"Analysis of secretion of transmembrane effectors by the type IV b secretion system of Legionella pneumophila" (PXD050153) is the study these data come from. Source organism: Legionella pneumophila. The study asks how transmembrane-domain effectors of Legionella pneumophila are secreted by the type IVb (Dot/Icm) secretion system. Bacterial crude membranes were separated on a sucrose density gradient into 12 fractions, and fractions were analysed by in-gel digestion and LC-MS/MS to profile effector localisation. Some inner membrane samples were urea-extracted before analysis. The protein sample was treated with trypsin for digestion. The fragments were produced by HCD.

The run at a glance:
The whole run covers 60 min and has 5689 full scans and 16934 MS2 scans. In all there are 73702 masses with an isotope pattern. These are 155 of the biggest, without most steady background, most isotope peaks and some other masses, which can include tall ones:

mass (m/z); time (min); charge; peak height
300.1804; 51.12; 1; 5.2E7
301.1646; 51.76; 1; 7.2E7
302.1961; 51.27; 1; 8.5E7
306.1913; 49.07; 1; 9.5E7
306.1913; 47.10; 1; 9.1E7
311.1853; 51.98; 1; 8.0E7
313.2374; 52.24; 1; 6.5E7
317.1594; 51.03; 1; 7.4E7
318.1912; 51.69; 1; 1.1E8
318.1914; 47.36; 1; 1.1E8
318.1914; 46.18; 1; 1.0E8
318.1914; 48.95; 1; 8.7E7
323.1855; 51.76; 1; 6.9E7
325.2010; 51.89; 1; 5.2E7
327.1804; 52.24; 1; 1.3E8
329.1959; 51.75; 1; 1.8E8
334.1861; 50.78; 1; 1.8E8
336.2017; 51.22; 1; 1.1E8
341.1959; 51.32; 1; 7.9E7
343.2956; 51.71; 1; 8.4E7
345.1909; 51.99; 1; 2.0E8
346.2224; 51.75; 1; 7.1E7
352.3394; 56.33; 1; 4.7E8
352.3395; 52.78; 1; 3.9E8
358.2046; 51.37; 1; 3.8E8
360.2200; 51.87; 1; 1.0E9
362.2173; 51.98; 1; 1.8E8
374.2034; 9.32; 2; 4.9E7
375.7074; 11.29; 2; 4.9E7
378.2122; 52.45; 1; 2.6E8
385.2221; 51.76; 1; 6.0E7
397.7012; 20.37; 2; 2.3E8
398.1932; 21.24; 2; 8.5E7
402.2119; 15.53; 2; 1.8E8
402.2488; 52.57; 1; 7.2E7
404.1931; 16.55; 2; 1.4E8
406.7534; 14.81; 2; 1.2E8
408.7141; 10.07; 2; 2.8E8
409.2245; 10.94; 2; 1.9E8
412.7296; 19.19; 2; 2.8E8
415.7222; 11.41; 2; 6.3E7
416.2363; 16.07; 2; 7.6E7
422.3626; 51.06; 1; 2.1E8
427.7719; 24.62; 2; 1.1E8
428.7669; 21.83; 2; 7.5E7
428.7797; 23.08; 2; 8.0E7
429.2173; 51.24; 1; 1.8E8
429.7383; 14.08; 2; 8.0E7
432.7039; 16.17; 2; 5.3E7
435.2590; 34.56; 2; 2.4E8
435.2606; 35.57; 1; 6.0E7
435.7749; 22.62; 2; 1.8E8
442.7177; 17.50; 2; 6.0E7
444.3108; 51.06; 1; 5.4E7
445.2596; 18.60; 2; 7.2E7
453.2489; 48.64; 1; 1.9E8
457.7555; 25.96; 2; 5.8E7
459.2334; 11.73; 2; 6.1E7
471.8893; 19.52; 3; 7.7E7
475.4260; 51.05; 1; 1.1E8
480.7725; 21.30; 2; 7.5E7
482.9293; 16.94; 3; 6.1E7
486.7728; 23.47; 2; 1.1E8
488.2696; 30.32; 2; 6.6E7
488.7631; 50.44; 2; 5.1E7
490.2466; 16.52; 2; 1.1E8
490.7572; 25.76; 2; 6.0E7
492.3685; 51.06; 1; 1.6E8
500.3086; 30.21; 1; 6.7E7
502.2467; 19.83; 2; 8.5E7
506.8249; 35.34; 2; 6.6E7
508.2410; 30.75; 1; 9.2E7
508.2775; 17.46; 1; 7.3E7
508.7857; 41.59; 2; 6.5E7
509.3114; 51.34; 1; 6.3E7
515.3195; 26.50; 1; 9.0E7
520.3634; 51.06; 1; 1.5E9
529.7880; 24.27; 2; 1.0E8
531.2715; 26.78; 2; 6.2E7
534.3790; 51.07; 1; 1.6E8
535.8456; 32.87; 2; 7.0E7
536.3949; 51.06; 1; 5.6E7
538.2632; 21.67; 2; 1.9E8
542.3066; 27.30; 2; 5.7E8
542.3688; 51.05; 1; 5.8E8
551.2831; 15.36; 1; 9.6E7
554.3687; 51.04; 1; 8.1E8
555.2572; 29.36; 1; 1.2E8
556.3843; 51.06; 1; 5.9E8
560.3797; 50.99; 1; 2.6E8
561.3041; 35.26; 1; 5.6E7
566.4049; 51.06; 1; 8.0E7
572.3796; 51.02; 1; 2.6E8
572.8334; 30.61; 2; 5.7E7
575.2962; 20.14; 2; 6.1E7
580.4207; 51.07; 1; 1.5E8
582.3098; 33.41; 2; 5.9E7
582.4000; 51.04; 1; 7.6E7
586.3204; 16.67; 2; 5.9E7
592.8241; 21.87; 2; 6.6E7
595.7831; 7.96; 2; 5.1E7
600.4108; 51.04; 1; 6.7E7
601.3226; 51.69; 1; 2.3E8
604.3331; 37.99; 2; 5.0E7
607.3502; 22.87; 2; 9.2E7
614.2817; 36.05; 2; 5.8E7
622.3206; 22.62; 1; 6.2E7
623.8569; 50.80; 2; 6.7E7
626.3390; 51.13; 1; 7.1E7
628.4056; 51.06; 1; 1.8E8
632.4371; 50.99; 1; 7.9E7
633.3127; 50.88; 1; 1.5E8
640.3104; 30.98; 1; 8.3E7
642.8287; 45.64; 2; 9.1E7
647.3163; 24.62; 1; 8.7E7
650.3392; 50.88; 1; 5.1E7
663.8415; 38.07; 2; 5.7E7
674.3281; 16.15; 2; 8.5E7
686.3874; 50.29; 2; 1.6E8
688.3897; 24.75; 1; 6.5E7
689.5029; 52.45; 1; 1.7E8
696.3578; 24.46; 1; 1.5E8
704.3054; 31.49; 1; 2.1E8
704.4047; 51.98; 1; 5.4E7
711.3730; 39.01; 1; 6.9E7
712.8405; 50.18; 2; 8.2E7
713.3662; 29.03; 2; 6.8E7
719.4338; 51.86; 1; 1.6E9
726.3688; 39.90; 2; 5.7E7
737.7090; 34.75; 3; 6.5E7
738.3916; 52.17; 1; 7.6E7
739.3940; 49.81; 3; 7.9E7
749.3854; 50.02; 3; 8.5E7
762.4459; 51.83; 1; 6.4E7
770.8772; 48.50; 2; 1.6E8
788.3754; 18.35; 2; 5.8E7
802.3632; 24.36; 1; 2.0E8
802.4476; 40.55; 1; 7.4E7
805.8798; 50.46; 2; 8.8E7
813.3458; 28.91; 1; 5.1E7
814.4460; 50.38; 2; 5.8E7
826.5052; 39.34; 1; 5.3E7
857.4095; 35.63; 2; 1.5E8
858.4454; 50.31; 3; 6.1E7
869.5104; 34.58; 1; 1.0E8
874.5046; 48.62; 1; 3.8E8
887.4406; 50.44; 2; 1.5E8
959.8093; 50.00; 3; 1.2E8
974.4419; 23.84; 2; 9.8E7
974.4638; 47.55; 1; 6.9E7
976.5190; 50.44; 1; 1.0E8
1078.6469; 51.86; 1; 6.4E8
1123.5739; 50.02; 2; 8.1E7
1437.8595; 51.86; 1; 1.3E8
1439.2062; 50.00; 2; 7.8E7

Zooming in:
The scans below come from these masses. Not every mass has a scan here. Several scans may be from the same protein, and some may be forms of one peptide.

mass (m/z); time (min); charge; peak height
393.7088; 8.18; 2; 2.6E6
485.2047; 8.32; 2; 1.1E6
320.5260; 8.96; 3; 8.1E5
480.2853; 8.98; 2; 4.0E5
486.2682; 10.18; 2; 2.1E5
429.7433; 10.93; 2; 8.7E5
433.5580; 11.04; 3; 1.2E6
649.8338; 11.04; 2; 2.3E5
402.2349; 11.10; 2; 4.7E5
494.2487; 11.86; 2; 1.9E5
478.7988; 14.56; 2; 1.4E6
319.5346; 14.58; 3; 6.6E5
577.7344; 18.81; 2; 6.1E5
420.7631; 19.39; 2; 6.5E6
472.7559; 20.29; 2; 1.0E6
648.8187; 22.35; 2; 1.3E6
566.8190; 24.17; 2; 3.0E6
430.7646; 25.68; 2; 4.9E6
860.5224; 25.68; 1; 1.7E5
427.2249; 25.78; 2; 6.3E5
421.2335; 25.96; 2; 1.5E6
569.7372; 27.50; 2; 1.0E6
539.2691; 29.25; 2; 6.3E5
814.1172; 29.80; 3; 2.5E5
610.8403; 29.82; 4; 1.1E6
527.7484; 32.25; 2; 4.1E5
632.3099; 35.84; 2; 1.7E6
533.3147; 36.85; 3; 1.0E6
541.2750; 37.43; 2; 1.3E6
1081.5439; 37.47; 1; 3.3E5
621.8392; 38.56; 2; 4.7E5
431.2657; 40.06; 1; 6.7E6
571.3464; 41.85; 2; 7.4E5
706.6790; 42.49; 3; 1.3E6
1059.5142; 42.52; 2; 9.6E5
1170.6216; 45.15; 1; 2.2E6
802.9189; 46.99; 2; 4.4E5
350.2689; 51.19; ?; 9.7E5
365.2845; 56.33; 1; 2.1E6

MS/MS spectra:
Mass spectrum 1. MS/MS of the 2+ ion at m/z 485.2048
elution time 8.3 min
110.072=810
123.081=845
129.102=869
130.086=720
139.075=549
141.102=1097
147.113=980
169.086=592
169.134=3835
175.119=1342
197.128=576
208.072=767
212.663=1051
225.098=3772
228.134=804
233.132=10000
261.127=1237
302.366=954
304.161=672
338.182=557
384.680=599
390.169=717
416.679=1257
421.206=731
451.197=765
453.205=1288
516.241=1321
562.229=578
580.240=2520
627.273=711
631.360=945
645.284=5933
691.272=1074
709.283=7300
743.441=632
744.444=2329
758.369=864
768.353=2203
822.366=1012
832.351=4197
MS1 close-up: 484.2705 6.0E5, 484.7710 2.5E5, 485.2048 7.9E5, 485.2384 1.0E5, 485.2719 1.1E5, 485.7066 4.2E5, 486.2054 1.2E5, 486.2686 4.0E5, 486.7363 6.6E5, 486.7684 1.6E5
Fragment assignments: 175.119 y1; 304.161 y2; 451.197 y3; 580.240 y4; 709.283 y5; 822.366 y6; 261.127 b2; 390.169 b3; 516.241 y4-CH4SO; 562.229 y4-H2O; 645.284 y5-CH4SO; 691.272 y5-H2O; 758.369 y6-CH4SO; 197.128 b2-CH4SO; 233.132 a2; 453.205 precursor-CH4SO++
What it could be:
1. M[Oxidation]IEEM[Oxidation]ER | 0.99

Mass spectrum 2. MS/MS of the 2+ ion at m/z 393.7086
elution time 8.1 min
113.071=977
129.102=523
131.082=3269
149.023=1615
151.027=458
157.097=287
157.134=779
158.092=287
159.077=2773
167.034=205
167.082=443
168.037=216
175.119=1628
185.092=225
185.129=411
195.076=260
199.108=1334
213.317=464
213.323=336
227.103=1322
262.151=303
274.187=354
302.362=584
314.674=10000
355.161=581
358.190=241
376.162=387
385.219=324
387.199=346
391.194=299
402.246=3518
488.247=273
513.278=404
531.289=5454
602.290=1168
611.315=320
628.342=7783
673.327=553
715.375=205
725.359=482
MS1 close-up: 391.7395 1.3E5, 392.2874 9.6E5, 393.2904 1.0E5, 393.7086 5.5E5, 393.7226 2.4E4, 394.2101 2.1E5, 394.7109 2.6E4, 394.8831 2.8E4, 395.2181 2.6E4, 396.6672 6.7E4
Fragment assignments: 175.119 y1; 274.187 y2; 402.246 y3; 531.289 y4; 628.342 y5; 314.674 y5++; 715.375 y6; 358.190 y6++; 159.077 b2; 158.092 y1-NH3; 385.219 y3-NH3; 513.278 y4-H2O; 611.315 y5-NH3; 131.082 a2; 157.097 int SP-CO; 167.082 int SP-H2O; 185.092 int SP; 199.108 int PE-CO; 227.103 int PE; 355.161 int PEQ
What it could be:
1. ASPEQVR | 0.99

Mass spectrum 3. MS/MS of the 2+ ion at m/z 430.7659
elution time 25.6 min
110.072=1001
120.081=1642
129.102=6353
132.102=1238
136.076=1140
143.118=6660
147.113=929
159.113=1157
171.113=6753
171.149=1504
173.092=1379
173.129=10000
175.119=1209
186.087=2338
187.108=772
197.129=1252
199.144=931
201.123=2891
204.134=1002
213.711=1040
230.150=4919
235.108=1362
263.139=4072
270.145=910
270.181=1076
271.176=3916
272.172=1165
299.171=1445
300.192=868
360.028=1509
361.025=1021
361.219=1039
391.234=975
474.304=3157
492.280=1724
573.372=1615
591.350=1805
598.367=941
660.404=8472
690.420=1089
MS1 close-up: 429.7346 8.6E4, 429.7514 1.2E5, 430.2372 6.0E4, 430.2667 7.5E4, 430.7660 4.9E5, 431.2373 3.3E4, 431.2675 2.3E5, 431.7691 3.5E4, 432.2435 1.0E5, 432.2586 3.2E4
Fragment assignments: 175.119 y1; 361.219 y3; 474.304 y4; 573.372 y5; 660.404 y6; 201.123 b2; 270.145 b3-H2O; 173.129 a2; 300.192 int LSV
What it could be:
1. SLSVISVR | 0.99

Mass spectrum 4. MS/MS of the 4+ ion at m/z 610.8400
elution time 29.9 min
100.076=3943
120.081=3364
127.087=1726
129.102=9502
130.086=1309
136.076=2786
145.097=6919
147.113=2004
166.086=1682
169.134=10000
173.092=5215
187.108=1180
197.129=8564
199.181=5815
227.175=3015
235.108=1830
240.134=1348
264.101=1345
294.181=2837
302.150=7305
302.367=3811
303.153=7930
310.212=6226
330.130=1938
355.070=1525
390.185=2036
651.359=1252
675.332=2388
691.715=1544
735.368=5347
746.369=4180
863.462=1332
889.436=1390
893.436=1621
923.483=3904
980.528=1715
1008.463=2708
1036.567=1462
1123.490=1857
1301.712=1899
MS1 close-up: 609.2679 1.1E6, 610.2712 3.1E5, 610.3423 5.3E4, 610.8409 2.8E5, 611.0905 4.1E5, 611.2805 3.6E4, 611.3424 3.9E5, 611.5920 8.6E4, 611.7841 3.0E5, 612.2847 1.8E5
Fragment assignments: 147.113 y1; 294.181 y2; 735.368 y6; 863.462 y7; 1301.712 y11; 651.359 y11++; 923.483 y16++; 1036.567 y18++; 173.092 b2; 129.102 y1-H2O; 130.086 y1-NH3; 145.097 a2; 310.212 int PVL; 120.081 imm(F)
What it could be:
1. ATPVLIASEEKPEIVKPTNEFK | 0.90

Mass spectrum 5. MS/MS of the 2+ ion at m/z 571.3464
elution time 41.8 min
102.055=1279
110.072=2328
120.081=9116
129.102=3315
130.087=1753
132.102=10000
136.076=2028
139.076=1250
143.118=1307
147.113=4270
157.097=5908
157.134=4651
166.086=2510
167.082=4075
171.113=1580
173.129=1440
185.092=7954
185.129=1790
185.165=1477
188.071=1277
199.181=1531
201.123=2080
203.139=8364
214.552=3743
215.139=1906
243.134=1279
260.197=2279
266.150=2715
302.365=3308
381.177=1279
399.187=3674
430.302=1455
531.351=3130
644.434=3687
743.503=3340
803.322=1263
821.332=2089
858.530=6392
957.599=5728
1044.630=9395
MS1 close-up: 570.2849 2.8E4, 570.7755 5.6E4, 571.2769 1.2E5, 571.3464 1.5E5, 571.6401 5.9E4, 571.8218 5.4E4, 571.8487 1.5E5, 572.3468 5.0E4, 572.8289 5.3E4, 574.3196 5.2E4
Fragment assignments: 147.113 y1; 260.197 y2; 430.302 y4; 531.351 y5; 644.434 y6; 743.503 y7; 858.530 y8; 957.599 y9; 1044.630 y10; 185.092 b2; 399.187 b4; 129.102 y1-H2O; 130.087 y1-NH3; 167.082 b2-H2O; 266.150 b3-H2O; 381.177 b4-H2O; 157.097 a2; 143.118 int GL-CO; 171.113 int GL; 215.139 int LT
What it could be:
1. PSVDVLTGLIK | 0.99

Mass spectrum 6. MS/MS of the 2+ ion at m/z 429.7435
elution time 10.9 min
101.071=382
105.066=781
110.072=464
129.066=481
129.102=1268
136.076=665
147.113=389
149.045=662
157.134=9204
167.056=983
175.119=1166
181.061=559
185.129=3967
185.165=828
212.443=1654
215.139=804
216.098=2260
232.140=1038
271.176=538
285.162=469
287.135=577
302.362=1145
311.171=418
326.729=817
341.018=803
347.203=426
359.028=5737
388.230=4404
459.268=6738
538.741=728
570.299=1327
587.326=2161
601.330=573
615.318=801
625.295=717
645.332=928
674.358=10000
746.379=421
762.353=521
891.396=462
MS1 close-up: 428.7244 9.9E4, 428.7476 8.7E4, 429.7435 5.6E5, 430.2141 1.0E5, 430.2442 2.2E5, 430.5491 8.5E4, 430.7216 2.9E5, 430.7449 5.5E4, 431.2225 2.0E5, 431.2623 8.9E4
Fragment assignments: 175.119 y1; 232.140 y2; 388.230 y4; 459.268 y5; 587.326 y6; 674.358 y7; 185.129 b2; 570.299 y6-NH3; 157.134 a2; 129.066 int AG; 216.098 int SQ; 287.135 int SQA; 101.071 imm(Q)
What it could be:
1. ALSQAGVGR | 0.99

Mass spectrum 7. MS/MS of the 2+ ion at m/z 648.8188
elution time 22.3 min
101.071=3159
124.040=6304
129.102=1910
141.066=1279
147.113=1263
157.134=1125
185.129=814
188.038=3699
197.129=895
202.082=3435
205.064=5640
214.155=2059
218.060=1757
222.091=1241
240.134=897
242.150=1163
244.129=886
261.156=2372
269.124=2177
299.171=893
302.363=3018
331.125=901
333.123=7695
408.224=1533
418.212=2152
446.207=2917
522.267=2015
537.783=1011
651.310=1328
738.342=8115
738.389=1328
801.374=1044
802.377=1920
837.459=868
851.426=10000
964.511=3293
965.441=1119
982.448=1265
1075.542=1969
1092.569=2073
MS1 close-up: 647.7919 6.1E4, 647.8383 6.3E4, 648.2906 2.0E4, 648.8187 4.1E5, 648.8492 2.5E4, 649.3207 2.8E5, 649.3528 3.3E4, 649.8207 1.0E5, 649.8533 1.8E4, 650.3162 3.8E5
Fragment assignments: 147.113 y1; 261.156 y2; 408.224 y3; 522.267 y4; 651.310 y5; 738.342 y6; 851.426 y7; 964.511 y8; 1092.569 y9; 205.064 b2; 333.123 b3; 446.207 b4; 129.102 y1-H2O; 244.129 y2-NH3; 1075.542 y9-NH3; 537.783 y9-H2O++; 141.066 b2-CH4SO; 269.124 b3-CH4SO; 418.212 a4; 214.155 int QI-CO; 242.150 int QI; 331.125 int SEN; 101.071 imm(Q)
What it could be:
1. GM[Oxidation]QIISENFNK | 0.99

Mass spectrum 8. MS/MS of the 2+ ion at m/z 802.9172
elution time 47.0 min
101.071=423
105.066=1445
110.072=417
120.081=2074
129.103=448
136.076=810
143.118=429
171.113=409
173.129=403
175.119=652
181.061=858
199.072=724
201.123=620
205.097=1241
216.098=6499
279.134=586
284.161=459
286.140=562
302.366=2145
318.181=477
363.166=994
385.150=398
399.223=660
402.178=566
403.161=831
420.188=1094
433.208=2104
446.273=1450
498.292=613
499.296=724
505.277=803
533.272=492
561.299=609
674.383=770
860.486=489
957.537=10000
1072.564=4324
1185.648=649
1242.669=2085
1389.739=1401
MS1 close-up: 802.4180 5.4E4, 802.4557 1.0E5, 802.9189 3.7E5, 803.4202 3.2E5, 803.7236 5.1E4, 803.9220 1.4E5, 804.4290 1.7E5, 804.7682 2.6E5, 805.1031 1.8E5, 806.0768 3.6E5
Fragment assignments: 175.119 y1; 446.273 y4; 561.299 y5; 674.383 y6; 860.486 y8; 957.537 y9; 1072.564 y10; 1185.648 y11; 1242.669 y12; 1389.739 y13; 216.098 b2; 363.166 b3; 420.188 b4; 533.272 b5; 199.072 b2-NH3; 402.178 b4-H2O; 403.161 b4-NH3; 505.277 a5; 143.118 int GI-CO; 171.113 int GI; 173.129 int SL-CO; 201.123 int SL; 205.097 int FG; 284.161 int PSV; 286.140 int GID; 318.181 int FGI; 433.208 int FGID; 101.071 imm(Q); 120.081 imm(F)
What it could be:
1. SQFGIDPSVLDSLAR | 0.99

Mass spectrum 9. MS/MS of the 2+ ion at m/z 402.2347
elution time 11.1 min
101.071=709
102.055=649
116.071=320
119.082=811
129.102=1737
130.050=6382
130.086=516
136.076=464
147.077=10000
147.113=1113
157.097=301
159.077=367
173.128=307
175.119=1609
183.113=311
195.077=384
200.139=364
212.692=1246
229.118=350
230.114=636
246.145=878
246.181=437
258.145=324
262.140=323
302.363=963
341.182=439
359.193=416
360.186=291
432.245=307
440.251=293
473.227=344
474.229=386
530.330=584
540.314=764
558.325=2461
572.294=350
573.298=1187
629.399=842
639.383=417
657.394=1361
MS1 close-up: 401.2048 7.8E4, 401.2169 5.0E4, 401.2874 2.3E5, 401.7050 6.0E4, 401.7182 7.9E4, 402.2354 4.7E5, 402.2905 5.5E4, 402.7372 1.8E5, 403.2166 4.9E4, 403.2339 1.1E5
Fragment assignments: 147.077 y1; 246.145 y2; 200.139 b2; 558.325 b6; 657.394 b7; 130.050 y1-NH3; 229.118 y2-NH3; 183.113 b2-NH3; 540.314 b6-H2O; 639.383 b7-H2O; 530.330 a6; 629.399 a7; 159.077 int AS; 258.145 int SAV; 359.193 int ASIS; 101.071 imm(Q)
What it could be:
1. KASISAVQ | 0.55

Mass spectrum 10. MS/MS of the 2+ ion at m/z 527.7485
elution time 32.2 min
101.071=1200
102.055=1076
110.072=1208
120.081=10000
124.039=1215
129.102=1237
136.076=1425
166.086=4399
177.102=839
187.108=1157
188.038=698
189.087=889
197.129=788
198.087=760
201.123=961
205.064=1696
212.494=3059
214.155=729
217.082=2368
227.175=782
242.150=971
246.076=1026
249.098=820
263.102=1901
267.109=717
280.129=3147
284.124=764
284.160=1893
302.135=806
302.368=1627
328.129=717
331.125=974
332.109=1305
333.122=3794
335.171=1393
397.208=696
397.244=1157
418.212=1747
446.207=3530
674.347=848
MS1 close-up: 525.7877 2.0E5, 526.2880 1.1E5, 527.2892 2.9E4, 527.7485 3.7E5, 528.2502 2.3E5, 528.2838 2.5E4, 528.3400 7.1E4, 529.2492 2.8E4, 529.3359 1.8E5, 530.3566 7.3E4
Against scan 7, this peptide measures about 242.14 Da lighter. Recurring here: that scan's b2, b3 and b4. Shifted by that mass: scan 7's y3 to 166.086 (y1 here), y4 to 280.129 (y2 here).
Fragment assignments: 166.086 y1; 280.129 y2; 205.064 b2; 333.122 b3; 446.207 b4; 263.102 y2-NH3; 418.212 a4; 189.087 int SE-CO; 201.123 int IS; 214.155 int QI-CO; 217.082 int SE; 227.175 int II; 242.150 int QI; 331.125 int SEN; 101.071 imm(Q); 102.055 imm(E); 120.081 imm(F)
What it could be:
1. GM[Oxidation]QIISENF | 0.99

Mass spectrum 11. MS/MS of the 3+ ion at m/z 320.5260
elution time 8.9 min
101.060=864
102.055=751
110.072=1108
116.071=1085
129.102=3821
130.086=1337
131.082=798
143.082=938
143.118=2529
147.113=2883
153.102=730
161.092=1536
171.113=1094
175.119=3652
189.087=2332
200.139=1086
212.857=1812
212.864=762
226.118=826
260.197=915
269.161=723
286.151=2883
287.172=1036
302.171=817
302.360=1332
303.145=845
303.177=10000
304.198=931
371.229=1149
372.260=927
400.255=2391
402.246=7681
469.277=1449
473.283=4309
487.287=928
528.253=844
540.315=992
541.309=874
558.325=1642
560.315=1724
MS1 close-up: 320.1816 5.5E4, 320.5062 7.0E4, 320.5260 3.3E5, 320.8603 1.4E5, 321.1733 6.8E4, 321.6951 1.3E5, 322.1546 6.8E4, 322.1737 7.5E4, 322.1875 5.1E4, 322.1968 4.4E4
Fragment assignments: 175.119 y1; 303.177 y2; 402.246 y3; 473.283 y4; 560.315 y5; 200.139 b2; 287.172 b3; 400.255 b4; 487.287 b5; 558.325 b6; 286.151 y2-NH3; 269.161 b3-H2O; 469.277 b5-H2O; 540.315 b6-H2O; 372.260 a4; 143.118 int AV-CO; 171.113 int AV; 371.229 int ISAV
What it could be:
1. KASISAVQR | 0.99

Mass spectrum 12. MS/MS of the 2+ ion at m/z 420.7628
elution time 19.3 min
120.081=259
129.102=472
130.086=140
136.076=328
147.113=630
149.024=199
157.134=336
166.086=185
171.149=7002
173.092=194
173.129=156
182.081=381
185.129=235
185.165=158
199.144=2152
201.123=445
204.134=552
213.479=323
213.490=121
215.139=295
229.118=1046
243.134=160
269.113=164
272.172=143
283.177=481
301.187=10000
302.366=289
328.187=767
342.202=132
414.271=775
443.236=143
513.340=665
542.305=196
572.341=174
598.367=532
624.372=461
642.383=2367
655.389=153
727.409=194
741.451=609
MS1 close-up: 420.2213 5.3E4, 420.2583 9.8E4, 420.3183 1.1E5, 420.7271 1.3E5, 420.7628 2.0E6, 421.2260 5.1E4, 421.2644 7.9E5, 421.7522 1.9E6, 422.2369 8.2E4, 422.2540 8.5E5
Fragment assignments: 147.113 y1; 204.134 y2; 301.187 y3; 414.271 y4; 513.340 y5; 642.383 y6; 741.451 y7; 199.144 b2; 328.187 b3; 129.102 y1-H2O; 130.086 y1-NH3; 283.177 y3-H2O; 624.372 y6-H2O; 171.149 a2; 201.123 int VE-CO; 229.118 int VE; 342.202 int EVI
What it could be:
1. VVEVIPGK | 0.99

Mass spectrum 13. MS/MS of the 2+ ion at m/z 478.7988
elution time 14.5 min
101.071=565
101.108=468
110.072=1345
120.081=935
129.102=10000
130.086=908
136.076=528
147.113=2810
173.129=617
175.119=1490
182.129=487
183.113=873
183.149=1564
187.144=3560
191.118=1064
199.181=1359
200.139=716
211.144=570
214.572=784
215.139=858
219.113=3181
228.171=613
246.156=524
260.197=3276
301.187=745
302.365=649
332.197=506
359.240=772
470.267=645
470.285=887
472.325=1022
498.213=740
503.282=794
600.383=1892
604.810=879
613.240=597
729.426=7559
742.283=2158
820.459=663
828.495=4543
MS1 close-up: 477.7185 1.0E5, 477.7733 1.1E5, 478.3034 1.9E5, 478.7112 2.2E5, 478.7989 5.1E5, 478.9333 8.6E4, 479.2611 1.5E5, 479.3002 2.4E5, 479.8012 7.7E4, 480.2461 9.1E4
Fragment assignments: 175.119 y1; 246.156 y2; 359.240 y3; 472.325 y4; 600.383 y5; 729.426 y6; 828.495 y7; 228.171 b2; 211.144 b2-NH3; 101.108 a1; 470.285 precursor-NH3++; 101.071 imm(Q)
What it could be:
1. KVEQLIAR | 0.99

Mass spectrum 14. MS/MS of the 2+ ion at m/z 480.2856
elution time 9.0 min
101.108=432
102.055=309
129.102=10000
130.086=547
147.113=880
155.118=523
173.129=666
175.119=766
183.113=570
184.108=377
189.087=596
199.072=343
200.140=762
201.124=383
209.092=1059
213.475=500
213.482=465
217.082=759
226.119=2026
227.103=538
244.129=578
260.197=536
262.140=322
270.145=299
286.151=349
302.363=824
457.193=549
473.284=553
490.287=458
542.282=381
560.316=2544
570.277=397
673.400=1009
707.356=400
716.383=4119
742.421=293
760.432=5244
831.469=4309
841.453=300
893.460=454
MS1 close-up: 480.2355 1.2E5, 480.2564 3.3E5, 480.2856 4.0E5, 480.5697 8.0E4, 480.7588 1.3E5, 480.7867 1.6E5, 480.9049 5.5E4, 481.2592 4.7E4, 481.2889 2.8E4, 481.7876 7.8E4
Same neutral mass as scan 11, in a different charge state and at about the same time. Shared peaks include that scan's b2, y1, y4 and y5.
Fragment assignments: 175.119 y1; 473.284 y4; 560.316 y5; 673.400 y6; 760.432 y7; 831.469 y8; 200.140 b2; 286.151 y2-NH3; 742.421 y7-H2O; 183.113 b2-NH3; 270.145 b3-NH3; 101.108 a1
What it could be:
1. KASISAVQR | 0.99

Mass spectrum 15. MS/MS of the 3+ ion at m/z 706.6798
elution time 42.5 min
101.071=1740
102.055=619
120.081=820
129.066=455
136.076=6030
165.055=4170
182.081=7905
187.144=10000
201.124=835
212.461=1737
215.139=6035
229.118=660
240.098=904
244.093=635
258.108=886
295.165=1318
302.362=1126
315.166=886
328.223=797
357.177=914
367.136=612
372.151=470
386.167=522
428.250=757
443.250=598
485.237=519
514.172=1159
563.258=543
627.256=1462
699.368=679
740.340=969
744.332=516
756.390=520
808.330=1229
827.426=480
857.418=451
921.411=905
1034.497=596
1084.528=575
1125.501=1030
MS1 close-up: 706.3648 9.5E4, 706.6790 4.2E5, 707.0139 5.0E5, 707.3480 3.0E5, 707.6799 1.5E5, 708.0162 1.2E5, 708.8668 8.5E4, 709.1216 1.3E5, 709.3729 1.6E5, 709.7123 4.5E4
Fragment assignments: 182.081 y1; 295.165 y2; 808.330 y7; 921.411 y8; 1034.497 y9; 215.139 b2; 328.223 b3; 443.250 b4; 699.368 b6; 756.390 b7; 827.426 b8; 1084.528 b10; 744.332 y7-CH4SO; 857.418 y8-CH4SO; 187.144 a2; 129.066 int GA; 201.124 int LD-CO; 229.118 int LD; 240.098 int EQ-H2O; 244.093 int DQ; 258.108 int EQ; 357.177 int LDQ; 367.136 int GHGD; 372.151 int DQQ; 386.167 int QGAE; 485.237 int LDQQ; 101.071 imm(Q); 102.055 imm(E); 136.076 imm(Y)
What it could be:
1. TILDQQGAEQLLGHGDM[Oxidation]LY | 0.98

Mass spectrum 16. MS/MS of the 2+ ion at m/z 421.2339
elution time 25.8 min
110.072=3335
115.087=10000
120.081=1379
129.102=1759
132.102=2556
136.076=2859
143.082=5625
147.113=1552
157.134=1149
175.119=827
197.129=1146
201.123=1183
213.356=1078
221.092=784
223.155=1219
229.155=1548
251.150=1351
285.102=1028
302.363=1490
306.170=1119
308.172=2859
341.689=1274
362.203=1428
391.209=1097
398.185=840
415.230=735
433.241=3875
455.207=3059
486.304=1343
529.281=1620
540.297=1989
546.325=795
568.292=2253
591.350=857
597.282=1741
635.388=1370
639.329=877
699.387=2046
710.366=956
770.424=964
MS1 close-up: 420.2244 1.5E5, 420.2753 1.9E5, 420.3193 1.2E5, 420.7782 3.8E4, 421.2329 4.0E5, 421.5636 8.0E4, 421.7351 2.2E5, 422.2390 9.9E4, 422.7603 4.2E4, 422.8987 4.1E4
Fragment assignments: 132.102 y1; 529.281 y4; 699.387 y6; 770.424 y7; 143.082 b2; 597.282 b6; 710.366 b7; 635.388 y6-CH4SO; 115.087 a2; 308.172 int GIH; 398.185 int IHM[Oxidation]; 455.207 int GIHM[Oxidation]; 110.072 imm(H)
What it could be:
1. AAGIHM[Oxidation]IL | 0.99

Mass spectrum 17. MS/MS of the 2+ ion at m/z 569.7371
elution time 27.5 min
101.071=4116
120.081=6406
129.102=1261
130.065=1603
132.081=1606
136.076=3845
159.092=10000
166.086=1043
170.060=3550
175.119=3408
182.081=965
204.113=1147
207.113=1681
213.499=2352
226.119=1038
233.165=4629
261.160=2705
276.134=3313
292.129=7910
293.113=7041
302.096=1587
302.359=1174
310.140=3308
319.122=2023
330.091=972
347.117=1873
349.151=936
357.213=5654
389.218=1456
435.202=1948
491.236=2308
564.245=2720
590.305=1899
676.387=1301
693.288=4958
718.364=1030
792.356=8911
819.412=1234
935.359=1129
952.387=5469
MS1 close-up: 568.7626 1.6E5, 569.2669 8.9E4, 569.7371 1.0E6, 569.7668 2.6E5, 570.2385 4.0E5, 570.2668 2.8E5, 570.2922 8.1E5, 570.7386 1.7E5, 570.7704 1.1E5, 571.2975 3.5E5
Fragment assignments: 175.119 y1; 435.202 y3; 564.245 y4; 693.288 y5; 792.356 y6; 952.387 y7; 347.117 b2; 935.359 y7-NH3; 319.122 a2; 159.092 imm(W)
What it could be:
1. WC[Carbamidomethyl]VEEMER | 0.99

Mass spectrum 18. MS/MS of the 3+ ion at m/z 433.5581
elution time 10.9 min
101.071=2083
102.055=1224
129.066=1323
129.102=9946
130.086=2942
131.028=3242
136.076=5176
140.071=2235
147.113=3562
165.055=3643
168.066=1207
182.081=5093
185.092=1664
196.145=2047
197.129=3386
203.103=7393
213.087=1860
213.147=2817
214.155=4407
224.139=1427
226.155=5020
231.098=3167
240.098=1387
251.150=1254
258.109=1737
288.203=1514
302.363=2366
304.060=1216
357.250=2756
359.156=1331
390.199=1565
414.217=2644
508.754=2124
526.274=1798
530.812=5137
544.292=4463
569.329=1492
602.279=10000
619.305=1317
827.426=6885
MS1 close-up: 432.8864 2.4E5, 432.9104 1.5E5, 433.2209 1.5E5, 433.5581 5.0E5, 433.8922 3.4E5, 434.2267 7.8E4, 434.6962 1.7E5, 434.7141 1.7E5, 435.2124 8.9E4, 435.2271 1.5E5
Fragment assignments: 147.113 y1; 390.199 y3; 602.279 y5; 827.426 y7; 414.217 y7++; 231.098 b2; 359.156 b3; 129.102 y1-H2O; 130.086 y1-NH3; 526.274 y9-NH3++; 213.087 b2-H2O; 203.103 a2; 101.071 imm(Q); 102.055 imm(E)
What it could be:
1. TEQLPKPDNEK | 0.99

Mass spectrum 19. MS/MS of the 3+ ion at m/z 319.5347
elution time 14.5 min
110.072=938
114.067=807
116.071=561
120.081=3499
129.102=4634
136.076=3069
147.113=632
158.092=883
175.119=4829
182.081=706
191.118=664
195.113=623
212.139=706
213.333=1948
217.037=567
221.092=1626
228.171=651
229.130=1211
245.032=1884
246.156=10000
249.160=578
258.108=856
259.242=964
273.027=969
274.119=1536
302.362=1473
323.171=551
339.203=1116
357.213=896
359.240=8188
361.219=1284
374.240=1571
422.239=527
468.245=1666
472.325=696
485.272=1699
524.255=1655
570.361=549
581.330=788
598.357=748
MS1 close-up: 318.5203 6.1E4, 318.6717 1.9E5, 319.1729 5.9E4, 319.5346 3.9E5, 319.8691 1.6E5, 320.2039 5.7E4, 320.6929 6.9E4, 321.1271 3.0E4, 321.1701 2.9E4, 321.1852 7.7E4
Same neutral mass as scan 13, in a different charge state and at about the same time. The peaks in common include that scan's b2, y1, y2, y3 and y4.
Fragment assignments: 175.119 y1; 246.156 y2; 359.240 y3; 472.325 y4; 228.171 b2; 357.213 b3; 485.272 b4; 598.357 b5; 158.092 y1-NH3; 229.130 y2-NH3; 339.203 b3-H2O; 468.245 b4-NH3; 581.330 b5-NH3; 570.361 a5; 258.108 int EQ
What it could be:
1. KVEQLIAR | 0.99

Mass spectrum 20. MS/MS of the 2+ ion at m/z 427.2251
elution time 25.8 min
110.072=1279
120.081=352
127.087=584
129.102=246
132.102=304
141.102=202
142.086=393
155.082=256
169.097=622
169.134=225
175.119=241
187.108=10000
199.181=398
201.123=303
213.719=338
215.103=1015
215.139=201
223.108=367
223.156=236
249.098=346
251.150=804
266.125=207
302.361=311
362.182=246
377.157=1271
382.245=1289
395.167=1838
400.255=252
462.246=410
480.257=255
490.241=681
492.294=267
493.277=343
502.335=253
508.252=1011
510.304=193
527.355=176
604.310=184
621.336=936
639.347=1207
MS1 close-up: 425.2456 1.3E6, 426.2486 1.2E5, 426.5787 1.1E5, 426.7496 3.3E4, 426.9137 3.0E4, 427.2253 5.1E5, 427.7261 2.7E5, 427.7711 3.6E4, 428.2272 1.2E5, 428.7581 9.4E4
Fragment assignments: 132.102 y1; 382.245 y3; 510.304 y4; 639.347 y5; 215.103 b2; 492.294 y4-H2O; 493.277 y4-NH3; 621.336 y5-H2O; 187.108 a2; 223.156 int HL-CO; 251.150 int HL; 266.125 int QH; 377.157 int EQH-H2O; 395.167 int EQH; 508.252 int EQHL; 110.072 imm(H)
What it could be:
1. DVEQHLL | 0.95

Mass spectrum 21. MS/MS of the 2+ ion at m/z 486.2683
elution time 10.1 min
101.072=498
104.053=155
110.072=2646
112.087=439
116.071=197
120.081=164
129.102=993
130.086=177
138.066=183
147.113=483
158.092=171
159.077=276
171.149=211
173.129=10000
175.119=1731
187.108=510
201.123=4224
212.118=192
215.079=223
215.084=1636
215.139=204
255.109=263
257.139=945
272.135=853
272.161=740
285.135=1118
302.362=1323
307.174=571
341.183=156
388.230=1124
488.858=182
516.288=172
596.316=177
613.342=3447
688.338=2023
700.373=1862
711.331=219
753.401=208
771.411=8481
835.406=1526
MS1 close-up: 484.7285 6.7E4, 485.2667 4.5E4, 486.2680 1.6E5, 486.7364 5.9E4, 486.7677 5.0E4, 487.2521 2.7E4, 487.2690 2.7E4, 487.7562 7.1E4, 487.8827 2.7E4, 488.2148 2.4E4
Fragment assignments: 175.119 y1; 516.288 y5; 613.342 y6; 307.174 y6++; 700.373 y7; 771.411 y8; 201.123 b2; 272.161 b3; 158.092 y1-NH3; 596.316 y6-NH3; 753.401 y8-H2O; 341.183 b4-H2O; 173.129 a2; 159.077 int AS; 101.072 imm(Q); 112.087 imm(R-NH3)
What it could be:
1. TVASPGQGVR | 0.98

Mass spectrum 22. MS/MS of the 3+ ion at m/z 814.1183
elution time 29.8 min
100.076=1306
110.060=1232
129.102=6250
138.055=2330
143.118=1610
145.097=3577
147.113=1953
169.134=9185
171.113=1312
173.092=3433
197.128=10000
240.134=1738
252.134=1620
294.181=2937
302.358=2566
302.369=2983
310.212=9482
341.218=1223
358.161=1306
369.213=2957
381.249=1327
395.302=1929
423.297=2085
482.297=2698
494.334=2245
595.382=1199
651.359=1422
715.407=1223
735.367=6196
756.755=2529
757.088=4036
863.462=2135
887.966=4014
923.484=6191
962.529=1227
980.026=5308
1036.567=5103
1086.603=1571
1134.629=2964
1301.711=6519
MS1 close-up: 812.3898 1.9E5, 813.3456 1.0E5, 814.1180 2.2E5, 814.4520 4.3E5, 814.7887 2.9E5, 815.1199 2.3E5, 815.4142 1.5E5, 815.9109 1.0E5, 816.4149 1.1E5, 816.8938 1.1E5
The same neutral mass as scan 4, at another charge and at about the same time. The peaks in common include that scan's y1, y2, y6, y7, y11, y11++, y16++ and y18++.
Fragment assignments: 147.113 y1; 294.181 y2; 735.367 y6; 863.462 y7; 962.529 y8; 1301.711 y11; 651.359 y11++; 715.407 y12++; 887.966 y15++; 923.484 y16++; 980.026 y17++; 1036.567 y18++; 1134.629 y20++; 756.755 y20+++; 173.092 b2; 369.213 b4; 482.297 b5; 595.382 b6; 129.102 y1-H2O; 252.134 b3-H2O; 145.097 a2; 341.218 a4; 169.134 int PV-CO; 197.128 int PV; 310.212 int PVL; 423.297 int PVLI; 494.334 int PVLIA; 757.088 y20+++ iso1
What it could be:
1. ATPVLIASEEKPEIVKPTNEFK | 0.99

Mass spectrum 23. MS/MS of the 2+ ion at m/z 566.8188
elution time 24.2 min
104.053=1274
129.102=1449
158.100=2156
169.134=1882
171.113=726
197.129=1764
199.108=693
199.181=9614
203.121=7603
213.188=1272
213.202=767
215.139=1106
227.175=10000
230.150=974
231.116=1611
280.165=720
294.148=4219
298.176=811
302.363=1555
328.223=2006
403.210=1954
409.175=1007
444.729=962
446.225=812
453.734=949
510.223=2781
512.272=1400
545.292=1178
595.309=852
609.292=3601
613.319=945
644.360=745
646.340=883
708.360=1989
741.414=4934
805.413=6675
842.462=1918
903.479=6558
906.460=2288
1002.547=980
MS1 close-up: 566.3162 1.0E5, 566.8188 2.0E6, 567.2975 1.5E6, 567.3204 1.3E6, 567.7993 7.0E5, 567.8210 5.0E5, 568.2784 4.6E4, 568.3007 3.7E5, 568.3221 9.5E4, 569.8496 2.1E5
Fragment assignments: 294.148 y2; 409.175 y3; 510.223 y4; 609.292 y5; 708.360 y6; 805.413 y7; 403.210 y7++; 906.460 y8; 453.734 y8++; 227.175 b2; 328.223 b3; 129.102 y1-H2O; 230.150 y2-CH4SO; 446.225 y4-CH4SO; 545.292 y5-CH4SO; 644.360 y6-CH4SO; 741.414 y7-CH4SO; 842.462 y8-CH4SO; 444.729 y8-H2O++; 199.181 a2; 169.134 int PV-CO; 171.113 int TP-CO; 197.129 int PV; 199.108 int TP; 215.139 int LT; 280.165 int TPV-H2O; 298.176 int TPV; 512.272 int PVVTD; 104.053 imm(M)
What it could be:
1. LLTPVVTDM[Oxidation]K | 0.99

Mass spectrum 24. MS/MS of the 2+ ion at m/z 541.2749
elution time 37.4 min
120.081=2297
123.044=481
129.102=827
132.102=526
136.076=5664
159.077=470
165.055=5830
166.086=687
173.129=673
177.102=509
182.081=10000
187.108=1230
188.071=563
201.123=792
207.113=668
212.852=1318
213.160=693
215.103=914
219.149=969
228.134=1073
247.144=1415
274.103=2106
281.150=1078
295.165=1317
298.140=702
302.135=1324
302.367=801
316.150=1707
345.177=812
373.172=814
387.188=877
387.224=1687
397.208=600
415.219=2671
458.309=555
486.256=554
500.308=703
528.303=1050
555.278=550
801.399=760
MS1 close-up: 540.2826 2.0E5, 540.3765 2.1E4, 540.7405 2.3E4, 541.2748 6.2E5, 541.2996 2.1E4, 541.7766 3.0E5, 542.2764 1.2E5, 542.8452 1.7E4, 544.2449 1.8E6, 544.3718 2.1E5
Fragment assignments: 182.081 y1; 281.150 y2; 201.123 b2; 316.150 b3; 415.219 b4; 528.303 b5; 801.399 b8; 298.140 b3-H2O; 397.208 b4-H2O; 173.129 a2; 387.224 a4; 500.308 a5; 159.077 int SA; 187.108 int DV-CO; 213.160 int VL; 215.103 int DV; 274.103 int SAD; 302.135 int SDV; 373.172 int SADV; 387.188 int LSAD; 136.076 imm(Y)
What it could be:
1. LSDVLSADVY | 0.99

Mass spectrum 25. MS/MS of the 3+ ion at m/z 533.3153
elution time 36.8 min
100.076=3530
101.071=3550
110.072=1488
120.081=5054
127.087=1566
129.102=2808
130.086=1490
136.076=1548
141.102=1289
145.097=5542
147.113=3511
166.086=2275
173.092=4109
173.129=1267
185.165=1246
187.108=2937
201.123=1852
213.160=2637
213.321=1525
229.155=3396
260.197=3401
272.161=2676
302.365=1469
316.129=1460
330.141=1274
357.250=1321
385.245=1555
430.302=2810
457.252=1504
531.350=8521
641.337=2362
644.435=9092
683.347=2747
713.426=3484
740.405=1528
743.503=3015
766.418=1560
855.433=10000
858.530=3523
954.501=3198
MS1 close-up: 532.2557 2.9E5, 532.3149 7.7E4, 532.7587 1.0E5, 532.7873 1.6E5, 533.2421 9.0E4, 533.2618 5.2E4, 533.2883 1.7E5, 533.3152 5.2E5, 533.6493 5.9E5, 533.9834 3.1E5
Relative to scan 5, the neutral mass is about 456.25 Da heavier. The peaks in common include scan 5's y1, y2, y4, y5, y6, y7 and y8. Moved by the same mass: scan 5's b2 to 641.337 (b6 here), b4 to 855.433 (b8 here).
Fragment assignments: 147.113 y1; 260.197 y2; 430.302 y4; 531.350 y5; 644.435 y6; 743.503 y7; 858.530 y8; 713.426 y13++; 173.092 b2; 457.252 b4; 641.337 b6; 740.405 b7; 855.433 b8; 954.501 b9; 129.102 y1-H2O; 130.086 y1-NH3; 145.097 a2; 185.165 int VL-CO; 187.108 int SV; 213.160 int VL; 272.161 int LTG; 385.245 int LTGL; 101.071 imm(Q)
What it could be:
1. ATQRPSVDVLTGLIK | 0.99

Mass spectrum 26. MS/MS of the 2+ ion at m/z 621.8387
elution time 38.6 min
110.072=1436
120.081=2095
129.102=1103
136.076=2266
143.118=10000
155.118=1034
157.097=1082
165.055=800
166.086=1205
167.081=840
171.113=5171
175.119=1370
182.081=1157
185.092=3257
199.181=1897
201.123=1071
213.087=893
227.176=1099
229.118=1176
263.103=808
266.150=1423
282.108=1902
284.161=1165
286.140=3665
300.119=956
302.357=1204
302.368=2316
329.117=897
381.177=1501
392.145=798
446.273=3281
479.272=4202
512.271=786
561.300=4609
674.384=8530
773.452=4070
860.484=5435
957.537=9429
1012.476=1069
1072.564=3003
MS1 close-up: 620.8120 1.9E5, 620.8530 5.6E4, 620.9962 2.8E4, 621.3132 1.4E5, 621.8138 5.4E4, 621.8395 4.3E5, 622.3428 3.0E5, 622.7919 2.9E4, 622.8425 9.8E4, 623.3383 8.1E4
Against scan 8, the neutral mass is about 362.16 Da lighter. Recurring here: that scan's y1, y4, y5, y6, y8, y9 and y10. Shifted by that mass: that scan's b5 to 171.113 (b2 here).
Fragment assignments: 175.119 y1; 446.273 y4; 561.300 y5; 674.384 y6; 773.452 y7; 860.484 y8; 957.537 y9; 479.272 y9++; 1072.564 y10; 171.113 b2; 286.140 b3; 143.118 a2; 157.097 int PS-CO; 167.081 int PS-H2O; 185.092 int PS; 201.123 int SL; 213.087 int DP; 229.118 int ID; 266.150 int PSV-H2O; 282.108 int DPS-H2O; 284.161 int PSV; 300.119 int DPS; 512.271 int PSVLD
What it could be:
1. GIDPSVLDSLAR | 0.99

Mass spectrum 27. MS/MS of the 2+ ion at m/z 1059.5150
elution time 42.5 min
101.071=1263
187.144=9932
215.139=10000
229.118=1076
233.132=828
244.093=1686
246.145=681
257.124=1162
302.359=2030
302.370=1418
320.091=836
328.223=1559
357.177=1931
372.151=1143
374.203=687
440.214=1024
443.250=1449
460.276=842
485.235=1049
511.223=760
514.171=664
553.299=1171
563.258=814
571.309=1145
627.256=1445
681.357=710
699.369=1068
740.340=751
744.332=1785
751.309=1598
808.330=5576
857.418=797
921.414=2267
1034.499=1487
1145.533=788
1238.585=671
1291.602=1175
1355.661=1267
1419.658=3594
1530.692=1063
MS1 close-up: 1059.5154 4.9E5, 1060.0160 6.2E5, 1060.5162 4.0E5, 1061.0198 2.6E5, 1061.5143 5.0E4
The same neutral mass as scan 15, in a different charge state and at about the same time. Shared peaks include that scan's b2, b3, b4, b6, y7, y8 and y9.
Fragment assignments: 751.309 y6; 808.330 y7; 921.414 y8; 1034.499 y9; 1291.602 y11; 1419.658 y13; 215.139 b2; 328.223 b3; 443.250 b4; 571.309 b5; 699.369 b6; 744.332 y7-CH4SO; 857.418 y8-CH4SO; 1145.533 y10-NH3; 1355.661 y13-CH4SO; 1530.692 y14-NH3; 553.299 b5-H2O; 681.357 b6-H2O; 187.144 a2; 229.118 int LD; 244.093 int DQ; 257.124 int QQ; 320.091 int GDM[Oxidation]; 357.177 int LDQ; 372.151 int DQQ; 485.235 int LDQQ; 101.071 imm(Q)
What it could be:
1. TILDQQGAEQLLGHGDM[Oxidation]LY | 0.99

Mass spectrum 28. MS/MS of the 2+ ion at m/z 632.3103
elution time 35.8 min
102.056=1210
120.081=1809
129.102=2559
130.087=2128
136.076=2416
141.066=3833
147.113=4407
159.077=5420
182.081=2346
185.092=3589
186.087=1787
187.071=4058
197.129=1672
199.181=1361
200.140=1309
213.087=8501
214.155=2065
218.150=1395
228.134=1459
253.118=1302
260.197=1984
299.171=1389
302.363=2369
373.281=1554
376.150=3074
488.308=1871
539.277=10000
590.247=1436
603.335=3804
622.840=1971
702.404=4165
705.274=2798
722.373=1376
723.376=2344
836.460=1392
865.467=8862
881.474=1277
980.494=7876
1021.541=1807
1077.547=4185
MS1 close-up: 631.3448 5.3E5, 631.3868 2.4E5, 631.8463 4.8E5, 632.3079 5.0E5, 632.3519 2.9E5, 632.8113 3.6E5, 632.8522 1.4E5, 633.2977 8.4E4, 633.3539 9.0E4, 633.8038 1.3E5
Fragment assignments: 147.113 y1; 260.197 y2; 373.281 y3; 488.308 y4; 603.335 y5; 702.404 y6; 865.467 y7; 980.494 y8; 1077.547 y9; 539.277 y9++; 187.071 b2; 129.102 y1-H2O; 130.087 y1-NH3; 159.077 a2; 185.092 int PD-CO; 213.087 int PD; 376.150 int PDY; 590.247 int PDYVD; 705.274 int PDYVDD; 102.056 imm(E); 136.076 imm(Y)
What it could be:
1. GEPDYVDDILK | 0.99

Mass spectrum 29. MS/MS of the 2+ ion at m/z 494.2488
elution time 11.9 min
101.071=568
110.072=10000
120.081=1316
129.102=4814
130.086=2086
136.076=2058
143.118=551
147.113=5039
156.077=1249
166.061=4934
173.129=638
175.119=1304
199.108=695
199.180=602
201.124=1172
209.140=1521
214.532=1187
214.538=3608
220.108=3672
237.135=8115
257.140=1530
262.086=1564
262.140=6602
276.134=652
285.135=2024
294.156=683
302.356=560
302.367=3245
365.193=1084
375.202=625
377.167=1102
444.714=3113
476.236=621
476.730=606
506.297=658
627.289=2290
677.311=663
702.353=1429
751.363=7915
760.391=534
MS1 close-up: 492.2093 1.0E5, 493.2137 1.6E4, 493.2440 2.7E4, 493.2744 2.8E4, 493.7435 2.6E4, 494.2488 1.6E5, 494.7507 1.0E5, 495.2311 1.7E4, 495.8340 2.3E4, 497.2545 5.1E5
Fragment assignments: 147.113 y1; 262.140 y2; 377.167 y3; 476.236 y4; 751.363 y7; 444.714 y8++; 237.135 b2; 294.156 b3; 365.193 b4; 129.102 y1-H2O; 130.086 y1-NH3; 677.311 y6-NH3; 209.140 a2; 276.134 int GAF; 375.202 int GAFV; 110.072 imm(H); 120.081 imm(F)
What it could be:
1. VHGAFVDDK | 0.99

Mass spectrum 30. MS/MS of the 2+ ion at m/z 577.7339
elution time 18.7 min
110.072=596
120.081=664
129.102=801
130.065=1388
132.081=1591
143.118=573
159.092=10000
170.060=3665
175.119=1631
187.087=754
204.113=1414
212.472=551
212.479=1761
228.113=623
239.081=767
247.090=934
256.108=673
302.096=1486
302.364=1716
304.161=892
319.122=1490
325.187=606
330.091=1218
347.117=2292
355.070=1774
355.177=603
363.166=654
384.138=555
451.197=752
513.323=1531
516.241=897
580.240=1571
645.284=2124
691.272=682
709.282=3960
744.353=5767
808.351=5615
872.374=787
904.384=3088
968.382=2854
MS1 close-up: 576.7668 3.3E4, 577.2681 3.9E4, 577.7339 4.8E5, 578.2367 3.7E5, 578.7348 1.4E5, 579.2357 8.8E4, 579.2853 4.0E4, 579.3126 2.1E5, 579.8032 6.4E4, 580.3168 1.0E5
Relative to scan 17, this peptide measures about 15.99 Da heavier. The peaks in common include scan 17's b2 and y1. Moved by the same mass: scan 17's y3 to 451.197, y4 to 580.240, y5 to 709.282, y6 to 808.351, y7 to 968.382.
Fragment assignments: 175.119 y1; 304.161 y2; 451.197 y3; 580.240 y4; 709.282 y5; 808.351 y6; 968.382 y7; 347.117 b2; 516.241 y4-CH4SO; 645.284 y5-CH4SO; 691.272 y5-H2O; 744.353 y6-CH4SO; 904.384 y7-CH4SO; 319.122 a2; 159.092 imm(W)
What it could be:
1. WC[Carbamidomethyl]VEEM[Oxidation]ER | 0.99

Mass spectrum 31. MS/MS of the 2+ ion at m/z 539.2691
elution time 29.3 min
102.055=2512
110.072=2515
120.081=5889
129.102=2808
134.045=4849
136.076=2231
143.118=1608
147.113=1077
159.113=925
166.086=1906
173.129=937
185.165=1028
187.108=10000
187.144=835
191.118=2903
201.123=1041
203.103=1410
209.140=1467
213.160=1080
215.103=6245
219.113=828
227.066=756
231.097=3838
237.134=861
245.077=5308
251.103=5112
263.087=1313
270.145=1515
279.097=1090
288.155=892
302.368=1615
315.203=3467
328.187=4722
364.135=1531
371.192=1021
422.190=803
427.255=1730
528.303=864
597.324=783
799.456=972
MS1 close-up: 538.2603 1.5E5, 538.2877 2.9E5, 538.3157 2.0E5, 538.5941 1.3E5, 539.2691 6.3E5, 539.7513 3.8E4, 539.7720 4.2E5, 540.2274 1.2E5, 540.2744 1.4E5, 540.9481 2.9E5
Fragment assignments: 134.045 y1; 263.087 y2; 364.135 y3; 215.103 b2; 328.187 b3; 427.255 b4; 528.303 b5; 245.077 y2-H2O; 597.324 b6-H2O; 187.108 a2; 173.129 int VT-CO; 185.165 int VL-CO; 201.123 int VT; 203.103 int TE-CO; 213.160 int VL; 231.097 int TE; 270.145 int VTS-H2O; 288.155 int VTS; 102.055 imm(E)
What it could be:
1. DVLVTSVTED | 0.99

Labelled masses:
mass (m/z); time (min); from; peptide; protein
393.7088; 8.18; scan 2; ASPEQVR; DNA translocase FtsK (A0A129WBF9)
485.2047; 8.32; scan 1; M[Oxidation]IEEM[Oxidation]ER; DNA translocase FtsK (A0A129WBF9)
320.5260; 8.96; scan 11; KASISAVQR; DNA translocase FtsK (A0A129WBF9)
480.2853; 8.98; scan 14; KASISAVQR; DNA translocase FtsK (A0A129WBF9)
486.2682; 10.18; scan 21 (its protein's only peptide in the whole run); TVASPGQGVR; DotI/IcmL family type IV secretion protein (A0AAP3HBM0) (rests on one peptide)
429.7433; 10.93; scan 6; ALSQAGVGR; pyrH
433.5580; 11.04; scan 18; TEQLPKPDNEK; DNA translocase FtsK (A0A129WBF9)
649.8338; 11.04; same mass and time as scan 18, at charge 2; TEQLPKPDNEK; DNA translocase FtsK (A0A129WBF9)
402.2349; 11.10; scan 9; KASISAVQ (uncertain); DNA translocase FtsK (A0A129WBF9), if the peptide is right
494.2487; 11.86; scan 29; VHGAFVDDK; DNA translocase FtsK (A0A129WBF9)
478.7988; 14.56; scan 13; KVEQLIAR; DNA translocase FtsK (A0A129WBF9)
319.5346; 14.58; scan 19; KVEQLIAR; DNA translocase FtsK (A0A129WBF9)
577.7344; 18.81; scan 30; WC[Carbamidomethyl]VEEM[Oxidation]ER; DNA translocase FtsK (A0A129WBF9)
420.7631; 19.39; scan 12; VVEVIPGK; DNA translocase FtsK (A0A129WBF9)
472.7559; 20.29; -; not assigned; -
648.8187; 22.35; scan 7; GM[Oxidation]QIISENFNK; DNA translocase FtsK (A0A129WBF9)
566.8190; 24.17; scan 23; LLTPVVTDM[Oxidation]K; DNA translocase FtsK (A0A129WBF9)
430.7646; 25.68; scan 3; SLSVISVR; DNA translocase FtsK (A0A129WBF9)
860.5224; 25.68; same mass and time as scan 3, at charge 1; SLSVISVR; DNA translocase FtsK (A0A129WBF9)
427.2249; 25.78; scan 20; DVEQHLL; DNA translocase FtsK (A0A129WBF9)
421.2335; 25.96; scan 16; AAGIHM[Oxidation]IL; DNA translocase FtsK (A0A129WBF9)
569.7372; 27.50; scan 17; WC[Carbamidomethyl]VEEMER; DNA translocase FtsK (A0A129WBF9)
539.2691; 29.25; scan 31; DVLVTSVTED; DNA translocase FtsK (A0A129WBF9)
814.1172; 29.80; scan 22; ATPVLIASEEKPEIVKPTNEFK; DNA translocase FtsK (A0A129WBF9)
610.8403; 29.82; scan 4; ATPVLIASEEKPEIVKPTNEFK; DNA translocase FtsK (A0A129WBF9)
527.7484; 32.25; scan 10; GM[Oxidation]QIISENF; DNA translocase FtsK (A0A129WBF9)
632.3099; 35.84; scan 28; GEPDYVDDILK; DNA translocase FtsK (A0A129WBF9)
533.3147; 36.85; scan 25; ATQRPSVDVLTGLIK; DNA translocase FtsK (A0A129WBF9)
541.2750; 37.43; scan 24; LSDVLSADVY; DNA translocase FtsK (A0A129WBF9)
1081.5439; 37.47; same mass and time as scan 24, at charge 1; LSDVLSADVY; DNA translocase FtsK (A0A129WBF9)
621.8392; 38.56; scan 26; GIDPSVLDSLAR; pyrH
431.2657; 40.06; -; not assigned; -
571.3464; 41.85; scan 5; PSVDVLTGLIK; DNA translocase FtsK (A0A129WBF9)
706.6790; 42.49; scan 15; TILDQQGAEQLLGHGDM[Oxidation]LY; DNA translocase FtsK (A0A129WBF9)
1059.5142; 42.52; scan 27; TILDQQGAEQLLGHGDM[Oxidation]LY; DNA translocase FtsK (A0A129WBF9)
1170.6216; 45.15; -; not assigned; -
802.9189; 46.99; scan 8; SQFGIDPSVLDSLAR; pyrH
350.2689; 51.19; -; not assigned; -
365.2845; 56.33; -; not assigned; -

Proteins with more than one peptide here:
- Scans 1, 2, 3, 4, 5, 7, 10, 11, 12, 13, 14, 15, 16, 17, 18, 19, 20, 22, 23, 24, 25, 27, 28, 29, 30 and 31: 21 peptides of DNA translocase FtsK (JBJ86_14875, A0A129WBF9). These scans cover residues 215-225, 235-245, 264-285, 327-333, 376-391, 408-417, 472-478, 498-507, 515-522, 593-600, 607-629, 648-666, 677-685, 698-708, 746-754, 766-772 and 785-794 of its 794 residues. Scan 9 may belong here too.
- Scans 6, 8 and 26: 3 peptides of Uridylate kinase (pyrH, Q5ZUT0). These scans cover residues 27-41 and 67-75 of its 247 residues.